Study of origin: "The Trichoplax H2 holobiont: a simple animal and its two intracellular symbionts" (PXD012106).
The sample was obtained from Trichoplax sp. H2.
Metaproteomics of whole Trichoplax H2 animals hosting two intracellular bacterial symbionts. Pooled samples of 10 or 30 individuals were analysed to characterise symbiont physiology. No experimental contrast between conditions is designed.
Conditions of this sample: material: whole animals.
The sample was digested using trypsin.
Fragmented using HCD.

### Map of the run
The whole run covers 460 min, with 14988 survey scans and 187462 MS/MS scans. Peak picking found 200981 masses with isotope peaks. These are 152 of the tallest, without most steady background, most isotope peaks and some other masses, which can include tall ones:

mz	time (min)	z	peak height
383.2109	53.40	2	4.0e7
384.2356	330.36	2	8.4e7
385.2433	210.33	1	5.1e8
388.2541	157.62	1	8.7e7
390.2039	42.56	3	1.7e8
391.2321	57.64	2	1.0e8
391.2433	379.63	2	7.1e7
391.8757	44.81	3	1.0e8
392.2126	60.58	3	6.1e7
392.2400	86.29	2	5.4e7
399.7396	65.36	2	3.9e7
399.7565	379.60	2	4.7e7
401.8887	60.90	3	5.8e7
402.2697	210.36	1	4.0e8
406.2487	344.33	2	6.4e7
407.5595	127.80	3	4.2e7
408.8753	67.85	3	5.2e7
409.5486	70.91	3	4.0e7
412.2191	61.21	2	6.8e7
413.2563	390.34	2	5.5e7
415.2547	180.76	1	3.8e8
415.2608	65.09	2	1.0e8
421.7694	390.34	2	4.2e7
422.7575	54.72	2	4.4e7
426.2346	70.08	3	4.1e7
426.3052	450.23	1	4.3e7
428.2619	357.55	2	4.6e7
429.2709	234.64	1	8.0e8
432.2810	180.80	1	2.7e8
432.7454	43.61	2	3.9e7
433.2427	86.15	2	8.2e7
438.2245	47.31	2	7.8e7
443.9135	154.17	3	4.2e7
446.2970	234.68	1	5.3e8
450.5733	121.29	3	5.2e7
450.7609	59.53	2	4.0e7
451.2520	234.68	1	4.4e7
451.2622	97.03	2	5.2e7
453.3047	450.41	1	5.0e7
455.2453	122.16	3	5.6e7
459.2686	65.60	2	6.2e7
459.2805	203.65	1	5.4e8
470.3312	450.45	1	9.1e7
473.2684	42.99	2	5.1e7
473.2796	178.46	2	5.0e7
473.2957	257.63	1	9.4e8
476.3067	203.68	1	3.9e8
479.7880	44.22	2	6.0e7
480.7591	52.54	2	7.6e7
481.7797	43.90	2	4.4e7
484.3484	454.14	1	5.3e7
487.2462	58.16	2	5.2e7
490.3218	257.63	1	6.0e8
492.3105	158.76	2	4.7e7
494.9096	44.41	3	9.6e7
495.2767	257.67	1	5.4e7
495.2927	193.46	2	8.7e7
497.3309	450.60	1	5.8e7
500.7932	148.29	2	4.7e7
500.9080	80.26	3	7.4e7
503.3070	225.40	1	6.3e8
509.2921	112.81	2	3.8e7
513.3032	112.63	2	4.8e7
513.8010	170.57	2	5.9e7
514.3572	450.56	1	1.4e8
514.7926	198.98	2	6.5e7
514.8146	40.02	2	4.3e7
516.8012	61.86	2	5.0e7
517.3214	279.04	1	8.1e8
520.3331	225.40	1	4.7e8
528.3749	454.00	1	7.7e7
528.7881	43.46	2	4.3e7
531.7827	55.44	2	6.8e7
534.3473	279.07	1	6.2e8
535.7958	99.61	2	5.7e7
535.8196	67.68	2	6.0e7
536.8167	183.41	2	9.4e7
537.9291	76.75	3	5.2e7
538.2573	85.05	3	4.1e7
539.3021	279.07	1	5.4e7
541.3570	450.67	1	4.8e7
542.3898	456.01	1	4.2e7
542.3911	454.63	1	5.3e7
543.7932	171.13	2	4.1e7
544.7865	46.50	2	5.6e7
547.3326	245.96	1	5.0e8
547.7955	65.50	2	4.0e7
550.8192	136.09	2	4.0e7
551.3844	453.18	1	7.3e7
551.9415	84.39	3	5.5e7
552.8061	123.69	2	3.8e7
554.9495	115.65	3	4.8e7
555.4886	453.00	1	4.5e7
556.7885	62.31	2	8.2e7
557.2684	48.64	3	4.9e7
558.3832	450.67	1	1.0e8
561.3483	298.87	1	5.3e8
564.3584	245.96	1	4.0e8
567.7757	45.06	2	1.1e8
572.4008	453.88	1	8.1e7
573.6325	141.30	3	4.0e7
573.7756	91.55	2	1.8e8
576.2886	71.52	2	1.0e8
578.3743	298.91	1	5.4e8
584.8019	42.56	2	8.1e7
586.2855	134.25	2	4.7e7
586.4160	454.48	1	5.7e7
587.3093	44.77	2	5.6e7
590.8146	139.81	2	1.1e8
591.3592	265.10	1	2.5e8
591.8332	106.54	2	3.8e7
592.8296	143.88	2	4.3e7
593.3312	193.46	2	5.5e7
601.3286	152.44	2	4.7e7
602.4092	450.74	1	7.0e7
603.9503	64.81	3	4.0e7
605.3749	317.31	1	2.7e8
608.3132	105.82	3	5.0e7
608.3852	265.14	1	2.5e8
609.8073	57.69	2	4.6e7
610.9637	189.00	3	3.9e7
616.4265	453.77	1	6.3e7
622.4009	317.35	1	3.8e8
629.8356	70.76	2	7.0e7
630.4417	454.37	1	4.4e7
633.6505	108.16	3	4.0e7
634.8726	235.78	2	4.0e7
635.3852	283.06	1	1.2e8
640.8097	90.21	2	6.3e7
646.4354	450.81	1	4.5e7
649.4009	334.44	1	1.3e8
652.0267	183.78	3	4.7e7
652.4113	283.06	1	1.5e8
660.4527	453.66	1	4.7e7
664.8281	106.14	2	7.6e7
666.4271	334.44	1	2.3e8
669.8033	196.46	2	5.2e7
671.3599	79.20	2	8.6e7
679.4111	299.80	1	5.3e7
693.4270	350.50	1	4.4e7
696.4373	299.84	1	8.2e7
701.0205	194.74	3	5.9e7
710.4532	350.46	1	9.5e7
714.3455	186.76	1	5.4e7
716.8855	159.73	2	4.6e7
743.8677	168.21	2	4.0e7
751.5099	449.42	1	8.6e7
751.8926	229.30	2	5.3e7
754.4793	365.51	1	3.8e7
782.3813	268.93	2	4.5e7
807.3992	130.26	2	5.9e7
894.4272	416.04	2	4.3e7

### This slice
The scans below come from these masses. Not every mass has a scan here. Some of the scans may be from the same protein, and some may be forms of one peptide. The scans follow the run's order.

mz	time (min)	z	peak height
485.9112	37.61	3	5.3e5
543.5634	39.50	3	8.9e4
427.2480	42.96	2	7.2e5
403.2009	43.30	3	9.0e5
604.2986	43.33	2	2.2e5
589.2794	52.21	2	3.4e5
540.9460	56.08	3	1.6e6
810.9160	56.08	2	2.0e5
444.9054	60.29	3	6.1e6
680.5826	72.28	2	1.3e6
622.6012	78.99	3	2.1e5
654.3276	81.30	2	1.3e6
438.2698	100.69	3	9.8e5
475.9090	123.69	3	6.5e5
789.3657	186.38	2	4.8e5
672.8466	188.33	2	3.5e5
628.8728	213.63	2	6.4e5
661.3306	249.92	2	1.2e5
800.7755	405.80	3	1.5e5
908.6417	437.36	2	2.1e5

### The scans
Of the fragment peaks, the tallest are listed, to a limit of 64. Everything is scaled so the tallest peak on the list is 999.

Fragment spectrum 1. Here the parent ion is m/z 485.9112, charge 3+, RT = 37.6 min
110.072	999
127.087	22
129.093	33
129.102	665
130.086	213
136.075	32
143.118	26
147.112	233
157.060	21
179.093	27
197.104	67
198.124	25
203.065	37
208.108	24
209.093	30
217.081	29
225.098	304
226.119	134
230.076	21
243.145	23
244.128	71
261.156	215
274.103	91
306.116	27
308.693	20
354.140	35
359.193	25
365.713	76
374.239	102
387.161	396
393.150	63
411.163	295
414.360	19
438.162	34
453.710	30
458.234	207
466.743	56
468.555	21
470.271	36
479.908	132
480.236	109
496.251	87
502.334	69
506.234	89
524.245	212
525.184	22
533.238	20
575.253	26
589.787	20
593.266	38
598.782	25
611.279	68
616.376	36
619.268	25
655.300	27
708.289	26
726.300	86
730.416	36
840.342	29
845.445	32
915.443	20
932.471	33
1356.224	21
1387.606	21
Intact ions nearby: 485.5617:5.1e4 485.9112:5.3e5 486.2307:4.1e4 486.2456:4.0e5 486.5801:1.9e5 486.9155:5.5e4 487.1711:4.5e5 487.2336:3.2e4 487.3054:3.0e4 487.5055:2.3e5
Best match: HSEGLSDNNKINK, probability 0.99
Source protein: Vesicle-associated membrane protein 7 (TRIADDRAFT_30367, B3S793, Trichoplax adhaerens)
Labelled peaks: 110.072 -> immonium H, 129.102 -> y(1)-H2O, 130.086 -> y(1)-NH3, 147.112 -> y(1), 197.104 -> a(2), 203.065 -> internal-SD, 217.081 -> internal-SE, 225.098 -> b(2), 230.076 -> internal-DN, 243.145 -> y(2)-H2O, 244.128 -> y(2)-NH3, 261.156 -> y(2), 274.103 -> internal-SEG, 308.693 -> y(5) 2+, 354.140 -> b(3), 365.713 -> y(6) 2+, 374.239 -> y(3), 393.150 -> b(4)-H2O, 411.163 -> b(4), 458.234 -> y(8)-NH3 2+, 466.743 -> y(8) 2+, 470.271 -> internal-NNKI, 479.908 -> p-H2O 3+, 480.236 -> p-NH3 3+, 496.251 -> a(5), 502.334 -> y(4), 506.234 -> b(5)-H2O, 524.245 -> b(5), 533.238 -> b(10)-NH3 2+, 593.266 -> b(6)-H2O, 611.279 -> b(6), 616.376 -> y(5), 708.289 -> b(7)-H2O, 726.300 -> b(7), 730.416 -> y(6), 840.342 -> b(8), 845.445 -> y(7), 915.443 -> y(8)-NH3, 932.471 -> y(8)

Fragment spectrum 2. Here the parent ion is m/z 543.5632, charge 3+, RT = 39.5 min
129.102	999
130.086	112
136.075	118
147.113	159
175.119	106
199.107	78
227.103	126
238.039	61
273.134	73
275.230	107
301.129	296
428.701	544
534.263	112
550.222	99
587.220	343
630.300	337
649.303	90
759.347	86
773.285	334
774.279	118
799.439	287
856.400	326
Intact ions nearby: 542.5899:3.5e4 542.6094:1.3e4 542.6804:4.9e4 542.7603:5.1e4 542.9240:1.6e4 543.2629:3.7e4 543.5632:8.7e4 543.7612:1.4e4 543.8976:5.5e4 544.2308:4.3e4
Best match: HYGNDADPESHC(+57.02)VK, probability 0.90
Source protein: Phospholipid/glycerol acyltransferase domain-containing protein (TRIADDRAFT_57210, B3RYT7, Trichoplax adhaerens)
Labelled peaks: 129.102 -> y(1)-H2O, 130.086 -> y(1)-NH3, 136.075 -> immonium Y, 147.113 -> y(1), 199.107 -> internal-PE-CO, 227.103 -> internal-PE, 273.134 -> a(2), 301.129 -> b(2), 428.701 -> y(7) 2+, 587.220 -> b(5), 630.300 -> y(5), 759.347 -> y(6), 773.285 -> b(7), 856.400 -> y(7)

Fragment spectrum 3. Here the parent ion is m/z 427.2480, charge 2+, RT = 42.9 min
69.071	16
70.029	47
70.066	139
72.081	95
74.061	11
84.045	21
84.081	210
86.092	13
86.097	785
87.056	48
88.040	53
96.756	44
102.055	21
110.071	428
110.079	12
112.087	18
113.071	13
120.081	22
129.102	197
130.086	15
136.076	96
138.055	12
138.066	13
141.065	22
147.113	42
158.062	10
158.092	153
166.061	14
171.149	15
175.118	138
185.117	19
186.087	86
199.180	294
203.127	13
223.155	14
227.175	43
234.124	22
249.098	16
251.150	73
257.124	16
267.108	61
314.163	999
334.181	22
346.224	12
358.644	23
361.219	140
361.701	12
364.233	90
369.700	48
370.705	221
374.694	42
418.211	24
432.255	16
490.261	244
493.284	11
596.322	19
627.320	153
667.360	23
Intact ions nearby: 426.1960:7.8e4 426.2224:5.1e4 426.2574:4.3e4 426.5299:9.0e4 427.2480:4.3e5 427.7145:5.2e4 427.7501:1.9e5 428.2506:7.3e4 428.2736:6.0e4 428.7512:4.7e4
Best match: ILHEVSR, probability 0.70 / LIHEVSR, probability 0.30
Source protein: Ragulator complex protein LAMTOR1 (TRIADDRAFT_56564, B3RYH8, Trichoplax adhaerens)
Labelled peaks (top candidate): 72.081 -> immonium V, 84.045 -> immonium E-H2O, 86.097 -> immonium L/I, 102.055 -> immonium E, 110.071 -> immonium H, 112.087 -> immonium R-NH3, 158.092 -> y(1)-NH3, 175.118 -> y(1), 199.180 -> a(2), 223.155 -> internal-LH-CO, 227.175 -> b(2), 249.098 -> internal-HE-H2O, 251.150 -> internal-LH, 267.108 -> internal-HE, 314.163 -> y(5) 2+, 346.224 -> b(3)-H2O, 361.219 -> y(3), 361.701 -> y(6)-H2O 2+, 364.233 -> b(3), 370.705 -> y(6) 2+, 490.261 -> y(4), 627.320 -> y(5)

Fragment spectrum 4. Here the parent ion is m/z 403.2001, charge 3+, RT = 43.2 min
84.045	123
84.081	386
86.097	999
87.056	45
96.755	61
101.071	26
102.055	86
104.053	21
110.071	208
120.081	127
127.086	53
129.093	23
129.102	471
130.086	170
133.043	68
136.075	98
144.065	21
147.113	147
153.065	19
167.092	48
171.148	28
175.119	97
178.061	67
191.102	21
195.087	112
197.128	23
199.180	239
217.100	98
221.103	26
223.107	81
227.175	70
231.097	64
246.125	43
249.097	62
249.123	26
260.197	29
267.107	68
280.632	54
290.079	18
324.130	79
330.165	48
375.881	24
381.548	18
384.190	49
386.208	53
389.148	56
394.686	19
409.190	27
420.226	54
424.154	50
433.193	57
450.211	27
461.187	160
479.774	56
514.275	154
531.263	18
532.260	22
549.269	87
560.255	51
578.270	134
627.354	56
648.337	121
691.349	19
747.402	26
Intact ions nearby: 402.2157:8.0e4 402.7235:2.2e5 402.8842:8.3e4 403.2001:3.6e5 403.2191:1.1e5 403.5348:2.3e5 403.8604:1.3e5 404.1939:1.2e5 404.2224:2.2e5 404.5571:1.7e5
Best match: GHEHVVEC(+57.02)IK, probability 0.99
Source protein: Lissencephaly-1 homolog (TRIADDRAFT_50647, B3S4I5, Trichoplax adhaerens)
Labelled peaks: 84.045 -> immonium E-H2O, 84.081 -> immonium K-NH3, 86.097 -> immonium L/I, 102.055 -> immonium E, 110.071 -> immonium H, 129.102 -> y(1)-H2O, 130.086 -> y(1)-NH3, 133.043 -> immonium C(cam), 147.113 -> y(1), 167.092 -> a(2), 195.087 -> b(2), 231.097 -> b(4) 2+, 249.097 -> internal-HE-H2O, 260.197 -> y(2), 267.107 -> internal-HE, 280.632 -> b(5) 2+, 290.079 -> internal-EC(+57.02), 324.130 -> b(3), 330.165 -> b(6) 2+, 384.190 -> y(9) 3+, 389.148 -> internal-VEC(+57.02), 394.686 -> b(7) 2+, 420.226 -> y(3), 433.193 -> a(4), 461.187 -> b(4), 531.263 -> y(4)-H2O, 532.260 -> a(5), 549.269 -> y(4), 560.255 -> b(5), 648.337 -> y(5), 747.402 -> y(6)

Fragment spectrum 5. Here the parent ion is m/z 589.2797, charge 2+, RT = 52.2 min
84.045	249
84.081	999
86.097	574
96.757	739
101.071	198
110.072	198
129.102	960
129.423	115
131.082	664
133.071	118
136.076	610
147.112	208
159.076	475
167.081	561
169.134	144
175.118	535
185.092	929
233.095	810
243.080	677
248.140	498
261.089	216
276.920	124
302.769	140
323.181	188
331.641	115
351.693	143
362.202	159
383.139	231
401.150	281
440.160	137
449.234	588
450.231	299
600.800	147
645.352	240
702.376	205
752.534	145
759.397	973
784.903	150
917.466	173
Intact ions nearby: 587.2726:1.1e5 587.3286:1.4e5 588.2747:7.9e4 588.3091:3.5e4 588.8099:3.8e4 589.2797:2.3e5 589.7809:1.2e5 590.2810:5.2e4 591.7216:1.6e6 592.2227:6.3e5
Best match: EMGTGGPVSGSAK, probability 0.99
Source protein: RED-like N-terminal domain-containing protein (TRIADDRAFT_64358, B3SBB8, Trichoplax adhaerens)
Labelled peaks: 84.045 -> immonium E-H2O, 84.081 -> immonium K-NH3, 129.102 -> y(1)-H2O, 147.112 -> y(1), 233.095 -> a(2), 243.080 -> b(2)-H2O, 261.089 -> b(2), 323.181 -> y(7) 2+, 351.693 -> y(8) 2+, 362.202 -> y(4), 401.150 -> b(4)-H2O, 449.234 -> y(5), 450.231 -> y(11)-H2O 2+, 645.352 -> y(7), 702.376 -> y(8), 759.397 -> y(9), 917.466 -> y(11)

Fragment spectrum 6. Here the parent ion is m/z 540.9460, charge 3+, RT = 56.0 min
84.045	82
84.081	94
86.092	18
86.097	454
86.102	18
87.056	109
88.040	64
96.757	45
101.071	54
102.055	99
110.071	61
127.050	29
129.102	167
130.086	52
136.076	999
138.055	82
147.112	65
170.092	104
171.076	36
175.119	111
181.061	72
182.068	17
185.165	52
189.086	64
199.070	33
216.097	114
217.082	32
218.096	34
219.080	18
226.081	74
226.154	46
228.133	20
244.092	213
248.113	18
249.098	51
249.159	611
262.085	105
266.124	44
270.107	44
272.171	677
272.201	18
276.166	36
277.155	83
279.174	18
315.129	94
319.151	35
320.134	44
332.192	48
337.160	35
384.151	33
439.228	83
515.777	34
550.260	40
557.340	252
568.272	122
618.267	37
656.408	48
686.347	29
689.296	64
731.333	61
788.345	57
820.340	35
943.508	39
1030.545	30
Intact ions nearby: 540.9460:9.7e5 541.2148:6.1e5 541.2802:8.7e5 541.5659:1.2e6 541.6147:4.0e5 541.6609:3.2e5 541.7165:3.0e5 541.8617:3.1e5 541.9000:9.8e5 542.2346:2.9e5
Best match: YINEASGTEVPKGQK, probability 0.99
Source protein: Lissencephaly-1 homolog (TRIADDRAFT_50647, B3S4I5, Trichoplax adhaerens)
Labelled peaks: 84.045 -> immonium E-H2O, 84.081 -> immonium K-NH3, 86.097 -> immonium L/I, 87.056 -> immonium N, 101.071 -> immonium Q, 102.055 -> immonium E, 129.102 -> y(1)-H2O, 130.086 -> y(1)-NH3, 136.076 -> immonium Y, 147.112 -> y(1), 216.097 -> internal-ASG, 226.081 -> internal-NE-H2O, 226.154 -> internal-PK, 228.133 -> internal-IN, 244.092 -> internal-NE, 249.159 -> a(2), 277.155 -> b(2), 279.174 -> y(5) 2+, 315.129 -> internal-NEA, 332.192 -> y(3), 515.777 -> y(10) 2+, 557.340 -> y(5), 656.408 -> y(6), 943.508 -> y(9), 1030.545 -> y(10)

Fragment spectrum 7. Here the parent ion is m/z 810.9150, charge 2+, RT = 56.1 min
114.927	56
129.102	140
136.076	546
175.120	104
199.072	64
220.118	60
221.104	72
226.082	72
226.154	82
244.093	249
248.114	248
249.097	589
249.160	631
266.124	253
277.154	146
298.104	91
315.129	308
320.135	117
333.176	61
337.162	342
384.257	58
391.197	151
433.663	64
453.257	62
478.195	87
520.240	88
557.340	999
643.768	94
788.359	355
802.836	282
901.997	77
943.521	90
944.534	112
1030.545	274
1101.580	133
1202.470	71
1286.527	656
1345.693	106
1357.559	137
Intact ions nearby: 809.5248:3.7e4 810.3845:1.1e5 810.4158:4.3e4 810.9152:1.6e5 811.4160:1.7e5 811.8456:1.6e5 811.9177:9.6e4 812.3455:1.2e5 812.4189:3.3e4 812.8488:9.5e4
The same neutral mass as scan 6, at another charge and at about the same time. The peaks in common include scan 6's b(2), y(5), y(9) and y(10).
Best match: YINEASGTEVPKGQK, probability 0.90
Source protein: Lissencephaly-1 homolog (TRIADDRAFT_50647, B3S4I5, Trichoplax adhaerens)
Labelled peaks: 129.102 -> y(1)-H2O, 136.076 -> immonium Y, 249.160 -> a(2), 277.154 -> b(2), 315.129 -> internal-NEA, 391.197 -> b(3), 520.240 -> b(4), 557.340 -> y(5), 943.521 -> y(9), 1030.545 -> y(10), 1101.580 -> y(11)

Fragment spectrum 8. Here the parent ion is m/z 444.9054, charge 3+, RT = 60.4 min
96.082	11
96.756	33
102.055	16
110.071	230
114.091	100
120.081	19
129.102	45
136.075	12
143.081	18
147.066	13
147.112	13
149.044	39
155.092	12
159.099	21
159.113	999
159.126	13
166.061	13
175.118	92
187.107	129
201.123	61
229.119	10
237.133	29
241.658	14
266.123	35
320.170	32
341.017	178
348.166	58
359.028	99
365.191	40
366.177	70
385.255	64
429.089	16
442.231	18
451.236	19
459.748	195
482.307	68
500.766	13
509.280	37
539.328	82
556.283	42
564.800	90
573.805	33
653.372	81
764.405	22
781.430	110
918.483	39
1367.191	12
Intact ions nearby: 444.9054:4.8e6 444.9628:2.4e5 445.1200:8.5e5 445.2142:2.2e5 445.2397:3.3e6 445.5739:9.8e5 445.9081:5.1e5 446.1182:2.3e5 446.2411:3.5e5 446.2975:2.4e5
Best match: no confident match

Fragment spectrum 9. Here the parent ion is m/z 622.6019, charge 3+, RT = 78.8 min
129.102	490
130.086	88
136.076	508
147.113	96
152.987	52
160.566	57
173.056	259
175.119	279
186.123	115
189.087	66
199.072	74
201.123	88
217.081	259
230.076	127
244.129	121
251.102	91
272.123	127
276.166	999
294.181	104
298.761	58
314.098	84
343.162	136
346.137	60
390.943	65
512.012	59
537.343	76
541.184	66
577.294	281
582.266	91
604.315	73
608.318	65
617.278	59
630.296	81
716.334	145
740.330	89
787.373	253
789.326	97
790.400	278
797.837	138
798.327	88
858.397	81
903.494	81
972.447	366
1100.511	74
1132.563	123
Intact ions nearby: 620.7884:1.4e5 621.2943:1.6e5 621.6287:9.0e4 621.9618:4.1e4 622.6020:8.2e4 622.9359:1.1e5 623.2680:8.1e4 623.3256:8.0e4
Best match: DGVDTDYQNAASHTDTR, probability 0.99
Source protein: RED-like N-terminal domain-containing protein (TRIADDRAFT_64358, B3SBB8, Trichoplax adhaerens)
Labelled peaks: 136.076 -> immonium Y, 173.056 -> b(2), 175.119 -> y(1), 189.087 -> internal-DT-CO, 199.072 -> internal-DT-H2O, 217.081 -> internal-DT, 244.129 -> a(3), 272.123 -> b(3), 276.166 -> y(2), 716.334 -> y(6), 740.330 -> y(13) 2+, 787.373 -> y(7), 789.326 -> y(14)-NH3 2+, 797.837 -> y(14) 2+, 858.397 -> y(8), 972.447 -> y(9), 1100.511 -> y(10)

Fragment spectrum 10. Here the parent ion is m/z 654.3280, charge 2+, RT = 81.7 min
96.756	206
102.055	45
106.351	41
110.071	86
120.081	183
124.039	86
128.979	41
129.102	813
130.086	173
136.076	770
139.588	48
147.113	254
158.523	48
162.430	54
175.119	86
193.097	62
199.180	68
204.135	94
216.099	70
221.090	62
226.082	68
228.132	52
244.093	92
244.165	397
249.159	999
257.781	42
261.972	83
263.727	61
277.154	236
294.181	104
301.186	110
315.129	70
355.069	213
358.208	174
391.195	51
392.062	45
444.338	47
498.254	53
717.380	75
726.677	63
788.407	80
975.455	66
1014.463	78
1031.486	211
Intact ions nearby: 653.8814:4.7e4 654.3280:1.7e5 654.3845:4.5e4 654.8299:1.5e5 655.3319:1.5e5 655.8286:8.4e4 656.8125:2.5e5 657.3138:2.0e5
Relative to scan 7, the neutral mass is about 313.17 Da lighter. Recurring here: that scan's b(2) and b(3). Shifted by that mass: that scan's y(5) to 244.165 (y(2) here), y(10) to 717.380 (y(7) here), y(11) to 788.407 (y(8) here).
Best match: YINEASGTEVPK, probability 0.99
Source protein: Lissencephaly-1 homolog (TRIADDRAFT_50647, B3S4I5, Trichoplax adhaerens)
Labelled peaks: 102.055 -> immonium E, 129.102 -> y(1)-H2O, 130.086 -> y(1)-NH3, 136.076 -> immonium Y, 147.113 -> y(1), 216.099 -> internal-ASG, 226.082 -> internal-NE-H2O, 228.132 -> internal-IN, 244.093 -> internal-NE, 244.165 -> y(2), 249.159 -> a(2), 277.154 -> b(2), 315.129 -> internal-NEA, 391.195 -> b(3), 717.380 -> y(7), 788.407 -> y(8), 1014.463 -> y(10)-NH3, 1031.486 -> y(10)

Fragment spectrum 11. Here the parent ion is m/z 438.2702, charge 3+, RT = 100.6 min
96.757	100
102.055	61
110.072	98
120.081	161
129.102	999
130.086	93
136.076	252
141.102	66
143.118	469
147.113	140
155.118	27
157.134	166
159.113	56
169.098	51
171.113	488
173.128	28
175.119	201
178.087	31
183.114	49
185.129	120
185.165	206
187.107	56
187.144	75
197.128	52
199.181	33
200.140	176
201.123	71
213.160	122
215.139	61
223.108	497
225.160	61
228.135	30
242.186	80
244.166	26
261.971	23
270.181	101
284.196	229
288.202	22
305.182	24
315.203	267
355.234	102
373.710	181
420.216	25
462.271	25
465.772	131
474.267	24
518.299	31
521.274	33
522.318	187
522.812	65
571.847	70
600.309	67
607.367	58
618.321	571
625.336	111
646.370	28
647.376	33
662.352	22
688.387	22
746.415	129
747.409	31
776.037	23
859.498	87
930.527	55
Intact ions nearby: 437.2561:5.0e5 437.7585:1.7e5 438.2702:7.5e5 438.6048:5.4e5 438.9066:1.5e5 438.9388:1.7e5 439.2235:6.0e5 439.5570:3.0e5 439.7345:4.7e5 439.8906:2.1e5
Best match: VAVLAIKPTSSAR, probability 0.99
Source protein: Ragulator complex protein LAMTOR1 (TRIADDRAFT_56564, B3RYH8, Trichoplax adhaerens)
Labelled peaks: 143.118 -> a(2), 171.113 -> b(2), 175.119 -> y(1), 242.186 -> a(3), 270.181 -> b(3), 284.196 -> internal-AVL, 355.234 -> internal-AVLA, 373.710 -> y(7) 2+, 420.216 -> y(4), 465.772 -> y(9) 2+, 522.318 -> y(10) 2+, 571.847 -> y(11) 2+, 600.309 -> y(6)-H2O, 607.367 -> y(12) 2+, 618.321 -> y(6), 746.415 -> y(7), 859.498 -> y(8), 930.527 -> y(9)

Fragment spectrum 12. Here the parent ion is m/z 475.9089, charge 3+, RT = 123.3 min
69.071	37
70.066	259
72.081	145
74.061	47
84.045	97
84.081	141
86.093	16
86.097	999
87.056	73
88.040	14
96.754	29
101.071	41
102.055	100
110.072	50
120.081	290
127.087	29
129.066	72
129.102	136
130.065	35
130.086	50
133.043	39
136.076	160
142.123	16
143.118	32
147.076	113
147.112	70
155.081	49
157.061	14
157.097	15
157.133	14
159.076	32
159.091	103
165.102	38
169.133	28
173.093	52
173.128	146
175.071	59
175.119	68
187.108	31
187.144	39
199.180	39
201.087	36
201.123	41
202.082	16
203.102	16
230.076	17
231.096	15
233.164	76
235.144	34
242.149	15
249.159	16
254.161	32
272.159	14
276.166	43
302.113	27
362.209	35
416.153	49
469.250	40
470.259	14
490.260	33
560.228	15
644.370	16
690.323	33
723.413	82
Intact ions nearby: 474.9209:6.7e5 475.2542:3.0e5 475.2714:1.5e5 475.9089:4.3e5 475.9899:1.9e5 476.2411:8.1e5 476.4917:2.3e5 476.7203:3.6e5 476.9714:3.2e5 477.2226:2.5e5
Best match: SSNDWIPRPPEK, probability 0.90
Source protein: Lissencephaly-1 homolog (TRIADDRAFT_50647, B3S4I5, Trichoplax adhaerens)
Labelled peaks: 70.066 -> immonium P, 74.061 -> y(1) 2+, 84.045 -> immonium E-H2O, 84.081 -> immonium K-NH3, 86.097 -> immonium L/I, 87.056 -> immonium N, 88.040 -> immonium D, 102.055 -> immonium E, 129.102 -> y(1)-H2O, 130.086 -> y(1)-NH3, 147.076 -> a(2), 147.112 -> y(1), 157.061 -> b(2)-H2O, 159.091 -> immonium W, 175.071 -> b(2), 187.108 -> y(3) 2+, 202.082 -> internal-SN, 230.076 -> internal-ND, 254.161 -> internal-PR, 302.113 -> internal-DW, 362.209 -> y(6) 2+, 416.153 -> internal-NDW, 470.259 -> y(4), 723.413 -> y(6)

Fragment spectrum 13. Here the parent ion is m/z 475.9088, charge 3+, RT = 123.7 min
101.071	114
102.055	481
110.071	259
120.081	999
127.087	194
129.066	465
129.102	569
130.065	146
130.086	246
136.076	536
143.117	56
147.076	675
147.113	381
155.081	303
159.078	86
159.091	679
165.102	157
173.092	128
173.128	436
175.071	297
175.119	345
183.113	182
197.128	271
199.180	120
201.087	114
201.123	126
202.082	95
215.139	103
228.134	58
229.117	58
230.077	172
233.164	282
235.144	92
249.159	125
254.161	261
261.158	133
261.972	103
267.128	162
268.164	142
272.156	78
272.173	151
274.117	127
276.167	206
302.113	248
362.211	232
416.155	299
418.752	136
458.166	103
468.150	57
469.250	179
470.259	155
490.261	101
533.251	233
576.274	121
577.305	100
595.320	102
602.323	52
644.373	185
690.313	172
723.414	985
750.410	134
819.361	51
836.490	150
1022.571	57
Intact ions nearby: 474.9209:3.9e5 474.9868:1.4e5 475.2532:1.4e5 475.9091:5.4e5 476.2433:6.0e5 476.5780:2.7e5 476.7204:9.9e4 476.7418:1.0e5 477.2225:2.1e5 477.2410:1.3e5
The same precursor as scan 12 and at about the same time. The peaks in common include that scan's b(2), y(1), y(4), y(6) and y(6) 2+.
Best match: SSNDWIPRPPEK, probability 0.99
Source protein: Lissencephaly-1 homolog (TRIADDRAFT_50647, B3S4I5, Trichoplax adhaerens)
Labelled peaks: 102.055 -> immonium E, 129.102 -> y(1)-H2O, 130.086 -> y(1)-NH3, 147.076 -> a(2), 147.113 -> y(1), 159.091 -> immonium W, 175.071 -> b(2), 362.211 -> y(6) 2+, 416.155 -> internal-NDW, 418.752 -> y(7) 2+, 470.259 -> y(4), 577.305 -> internal-PRPPE, 723.414 -> y(6), 836.490 -> y(7), 1022.571 -> y(8)

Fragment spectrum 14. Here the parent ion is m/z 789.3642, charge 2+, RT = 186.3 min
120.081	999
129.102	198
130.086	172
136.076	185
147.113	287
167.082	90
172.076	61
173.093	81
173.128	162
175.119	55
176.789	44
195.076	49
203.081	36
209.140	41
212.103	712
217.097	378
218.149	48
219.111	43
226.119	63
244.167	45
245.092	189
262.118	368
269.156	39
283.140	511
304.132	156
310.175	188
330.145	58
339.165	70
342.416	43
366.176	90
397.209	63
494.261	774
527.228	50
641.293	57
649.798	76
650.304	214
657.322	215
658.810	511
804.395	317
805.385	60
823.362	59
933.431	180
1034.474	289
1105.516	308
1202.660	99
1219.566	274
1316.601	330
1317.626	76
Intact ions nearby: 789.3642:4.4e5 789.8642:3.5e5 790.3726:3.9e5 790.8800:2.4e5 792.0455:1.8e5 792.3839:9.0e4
Best match: FNPNATEFYPSYK, probability 0.99
Source protein: MIF4G domain-containing protein (TRIADDRAFT_58895, B3S3Z1, Trichoplax adhaerens)
Labelled peaks: 120.081 -> immonium F, 129.102 -> y(1)-H2O, 130.086 -> y(1)-NH3, 136.076 -> immonium Y, 147.113 -> y(1), 173.093 -> internal-AT, 212.103 -> internal-NP, 245.092 -> b(2)-NH3, 262.118 -> b(2), 283.140 -> internal-PNA, 310.175 -> y(2), 397.209 -> y(3), 494.261 -> y(4), 527.228 -> b(5)-NH3, 649.798 -> y(11)-H2O 2+, 650.304 -> y(11)-NH3 2+, 657.322 -> y(5), 658.810 -> y(11) 2+, 804.395 -> y(6), 933.431 -> y(7), 1034.474 -> y(8), 1105.516 -> y(9), 1219.566 -> y(10), 1316.601 -> y(11)

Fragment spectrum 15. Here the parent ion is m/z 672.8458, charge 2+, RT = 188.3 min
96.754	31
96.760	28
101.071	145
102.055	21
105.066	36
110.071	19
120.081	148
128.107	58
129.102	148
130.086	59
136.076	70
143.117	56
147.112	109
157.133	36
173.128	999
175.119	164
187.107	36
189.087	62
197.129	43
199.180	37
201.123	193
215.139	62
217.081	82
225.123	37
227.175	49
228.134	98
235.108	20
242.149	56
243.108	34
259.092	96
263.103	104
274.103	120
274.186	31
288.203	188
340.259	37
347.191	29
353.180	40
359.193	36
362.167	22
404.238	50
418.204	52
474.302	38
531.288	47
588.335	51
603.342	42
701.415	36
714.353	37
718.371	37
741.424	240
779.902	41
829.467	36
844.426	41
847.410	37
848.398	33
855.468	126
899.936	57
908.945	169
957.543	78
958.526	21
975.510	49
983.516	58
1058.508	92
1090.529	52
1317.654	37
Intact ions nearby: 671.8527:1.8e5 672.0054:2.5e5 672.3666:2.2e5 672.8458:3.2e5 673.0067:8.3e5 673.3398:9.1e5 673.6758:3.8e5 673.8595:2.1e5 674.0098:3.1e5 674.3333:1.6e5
Best match: FDVQNPIINER, probability 0.99
Source protein: Ragulator complex protein LAMTOR1 (TRIADDRAFT_56564, B3RYH8, Trichoplax adhaerens)
Labelled peaks: 101.071 -> immonium Q, 102.055 -> immonium E, 120.081 -> immonium F, 175.119 -> y(1), 235.108 -> a(2), 263.103 -> b(2), 362.167 -> b(3), 418.204 -> y(3), 531.288 -> y(4), 741.424 -> y(6), 855.468 -> y(7), 983.516 -> y(8)
Probably mixed in: SIEEIQNLDKEDESLVR [z=3] - 201.123 -> b(2), 274.186 -> y(2), 474.302 -> y(4), 603.342 -> y(5), 718.371 -> y(6), 847.410 -> y(7), 975.510 -> y(8), 1090.529 -> y(9), 1317.654 -> y(11)

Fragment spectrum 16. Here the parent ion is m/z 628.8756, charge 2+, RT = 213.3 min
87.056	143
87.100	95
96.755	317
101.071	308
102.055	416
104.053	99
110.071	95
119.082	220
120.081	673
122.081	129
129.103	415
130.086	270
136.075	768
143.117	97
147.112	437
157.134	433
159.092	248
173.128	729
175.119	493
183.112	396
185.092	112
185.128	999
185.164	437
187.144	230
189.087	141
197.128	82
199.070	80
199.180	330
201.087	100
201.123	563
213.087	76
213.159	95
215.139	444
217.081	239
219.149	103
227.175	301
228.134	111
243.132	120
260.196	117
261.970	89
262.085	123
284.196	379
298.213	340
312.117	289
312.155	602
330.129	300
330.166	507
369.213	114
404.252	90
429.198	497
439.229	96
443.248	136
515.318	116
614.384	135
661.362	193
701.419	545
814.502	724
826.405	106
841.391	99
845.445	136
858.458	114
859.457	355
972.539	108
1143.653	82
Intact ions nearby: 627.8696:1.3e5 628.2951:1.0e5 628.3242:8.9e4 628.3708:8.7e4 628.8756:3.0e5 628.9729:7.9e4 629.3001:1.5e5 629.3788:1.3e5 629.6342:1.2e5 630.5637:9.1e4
Best match: LSEILSPIASVK, probability 0.99
Source protein: thiopurine S-methyltransferase (TRIADDRAFT_58744, B3S3J3, Trichoplax adhaerens)
Labelled peaks: 102.055 -> immonium E, 129.103 -> y(1)-H2O, 130.086 -> y(1)-NH3, 147.112 -> y(1), 173.128 -> a(2), 183.112 -> b(2)-H2O, 201.123 -> b(2), 312.155 -> b(3)-H2O, 330.166 -> b(3), 369.213 -> internal-SPIA, 404.252 -> y(4), 443.248 -> b(4), 614.384 -> y(6), 701.419 -> y(7), 814.502 -> y(8), 1143.653 -> y(11)

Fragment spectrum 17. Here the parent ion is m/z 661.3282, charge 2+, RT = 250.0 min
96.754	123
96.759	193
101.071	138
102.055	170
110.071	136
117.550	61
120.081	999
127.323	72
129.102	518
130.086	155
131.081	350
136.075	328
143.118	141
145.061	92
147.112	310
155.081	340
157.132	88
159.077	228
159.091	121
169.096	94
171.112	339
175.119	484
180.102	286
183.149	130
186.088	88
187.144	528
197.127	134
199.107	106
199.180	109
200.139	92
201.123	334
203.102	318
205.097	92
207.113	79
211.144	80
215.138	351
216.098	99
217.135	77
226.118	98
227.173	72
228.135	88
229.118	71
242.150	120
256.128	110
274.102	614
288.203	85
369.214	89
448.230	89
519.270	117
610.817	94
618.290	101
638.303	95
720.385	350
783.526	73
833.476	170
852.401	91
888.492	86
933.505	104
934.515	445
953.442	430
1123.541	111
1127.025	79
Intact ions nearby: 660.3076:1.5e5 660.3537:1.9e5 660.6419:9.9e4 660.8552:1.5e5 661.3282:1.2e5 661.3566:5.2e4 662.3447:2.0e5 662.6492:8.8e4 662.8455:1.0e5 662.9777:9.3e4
Best match: TPGLTDVFNMAR, probability 0.90
Source protein: MIF4G domain-containing protein (TRIADDRAFT_58895, B3S3Z1, Trichoplax adhaerens)
Labelled peaks: 120.081 -> immonium F, 171.112 -> a(2), 175.119 -> y(1), 199.107 -> b(2), 228.135 -> a(3), 256.128 -> b(3), 369.214 -> b(4), 610.817 -> y(11) 2+, 638.303 -> y(5), 852.401 -> y(7), 953.442 -> y(8), 1123.541 -> y(10)

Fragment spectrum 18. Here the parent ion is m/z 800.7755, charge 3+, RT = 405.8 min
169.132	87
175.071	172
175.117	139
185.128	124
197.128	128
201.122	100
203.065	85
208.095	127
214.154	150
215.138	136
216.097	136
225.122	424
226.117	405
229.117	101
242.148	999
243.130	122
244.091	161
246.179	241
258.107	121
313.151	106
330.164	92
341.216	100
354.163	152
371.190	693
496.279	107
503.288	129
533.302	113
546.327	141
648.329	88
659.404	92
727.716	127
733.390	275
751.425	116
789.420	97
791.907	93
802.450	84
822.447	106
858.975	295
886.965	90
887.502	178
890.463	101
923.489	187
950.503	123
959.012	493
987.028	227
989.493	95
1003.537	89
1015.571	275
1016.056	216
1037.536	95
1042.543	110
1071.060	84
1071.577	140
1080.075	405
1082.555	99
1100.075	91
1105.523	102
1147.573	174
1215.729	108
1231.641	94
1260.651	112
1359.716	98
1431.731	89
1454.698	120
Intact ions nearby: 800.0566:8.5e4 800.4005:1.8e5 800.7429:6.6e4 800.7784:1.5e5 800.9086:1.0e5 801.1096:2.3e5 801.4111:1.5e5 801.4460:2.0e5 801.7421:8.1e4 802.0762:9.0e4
Best match: LQEIAENTSAQSIKDIISNVVK, probability 0.90
Source protein: MIF4G domain-containing protein (TRIADDRAFT_58895, B3S3Z1, Trichoplax adhaerens)
Labelled peaks: 185.128 -> internal-IA, 201.122 -> internal-SI, 214.154 -> a(2), 216.097 -> internal-NT, 225.122 -> b(2)-NH3, 229.117 -> internal-DI, 242.148 -> b(2), 244.091 -> internal-EN, 246.179 -> y(2), 258.107 -> internal-QE, 354.163 -> b(3)-NH3, 371.190 -> b(3), 546.327 -> y(5), 659.404 -> y(6), 751.425 -> y(14) 2+, 858.975 -> y(16) 2+, 923.489 -> y(17) 2+, 950.503 -> y(18)-NH3 2+, 959.012 -> y(18) 2+, 1071.060 -> y(20)-H2O 2+, 1080.075 -> y(20) 2+, 1215.729 -> y(11)

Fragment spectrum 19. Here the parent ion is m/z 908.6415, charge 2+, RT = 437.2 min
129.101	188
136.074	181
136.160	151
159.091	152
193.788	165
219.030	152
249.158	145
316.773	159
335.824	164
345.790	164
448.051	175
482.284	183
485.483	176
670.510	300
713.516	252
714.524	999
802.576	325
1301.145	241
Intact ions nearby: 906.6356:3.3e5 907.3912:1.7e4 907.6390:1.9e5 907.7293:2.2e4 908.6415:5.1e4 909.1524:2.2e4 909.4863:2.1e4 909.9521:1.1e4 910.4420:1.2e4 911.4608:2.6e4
Best match: no peptide assigned

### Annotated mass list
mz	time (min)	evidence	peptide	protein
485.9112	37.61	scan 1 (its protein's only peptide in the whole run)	HSEGLSDNNKINK	Vesicle-associated membrane protein 7 (B3S793) (rests on one peptide)
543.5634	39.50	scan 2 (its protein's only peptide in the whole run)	HYGNDADPESHC(+57.02)VK	Phospholipid/glycerol acyltransferase domain-containing protein (B3RYT7) (rests on one peptide)
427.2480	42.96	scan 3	ILHEVSR (I or L uncertain)	Ragulator complex protein LAMTOR1 (B3RYH8)
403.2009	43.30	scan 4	GHEHVVEC(+57.02)IK	TRIADDRAFT_50647
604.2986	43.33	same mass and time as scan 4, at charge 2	GHEHVVEC(+57.02)IK	TRIADDRAFT_50647
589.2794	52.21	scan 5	EMGTGGPVSGSAK	RED-like N-terminal domain-containing protein (B3SBB8)
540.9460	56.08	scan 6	YINEASGTEVPKGQK	TRIADDRAFT_50647
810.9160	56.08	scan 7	YINEASGTEVPKGQK	TRIADDRAFT_50647
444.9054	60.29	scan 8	unassigned	-
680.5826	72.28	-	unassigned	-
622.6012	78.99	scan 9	DGVDTDYQNAASHTDTR	RED-like N-terminal domain-containing protein (B3SBB8)
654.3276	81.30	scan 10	YINEASGTEVPK	TRIADDRAFT_50647
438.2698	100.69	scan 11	VAVLAIKPTSSAR	Ragulator complex protein LAMTOR1 (B3RYH8)
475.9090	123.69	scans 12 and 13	SSNDWIPRPPEK	TRIADDRAFT_50647
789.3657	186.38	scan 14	FNPNATEFYPSYK	MIF4G domain-containing protein (B3S3Z1)
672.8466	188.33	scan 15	FDVQNPIINER	Ragulator complex protein LAMTOR1 (B3RYH8)
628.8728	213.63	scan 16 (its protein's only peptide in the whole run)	LSEILSPIASVK	thiopurine S-methyltransferase (B3S3J3) (rests on one peptide)
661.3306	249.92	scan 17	TPGLTDVFNMAR	MIF4G domain-containing protein (B3S3Z1)
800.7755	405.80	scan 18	LQEIAENTSAQSIKDIISNVVK	MIF4G domain-containing protein (B3S3Z1)
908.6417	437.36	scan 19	unassigned	-

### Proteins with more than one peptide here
- Scans 3, 11 and 15: 3 peptides of Ragulator complex protein LAMTOR1 (TRIADDRAFT_56564, B3RYH8, Trichoplax adhaerens). These scans cover residues 13-23, 64-70 and 99-111 of its 167 residues.
- Scans 4, 6, 7, 10, 12 and 13: 4 peptides of Lissencephaly-1 homolog (TRIADDRAFT_50647, B3S4I5, Trichoplax adhaerens). These scans cover residues 89-100, 273-282 and 291-305 of its 409 residues.
- Scans 5 and 9: 2 peptides of RED-like N-terminal domain-containing protein (TRIADDRAFT_64358, B3SBB8, Trichoplax adhaerens). These scans cover residues 144-160 and 534-546 of its 552 residues.
- Scans 14, 17 and 18: 3 peptides of MIF4G domain-containing protein (TRIADDRAFT_58895, B3S3Z1, Trichoplax adhaerens). These scans cover residues 178-189, 416-437 and 479-491 of its 556 residues.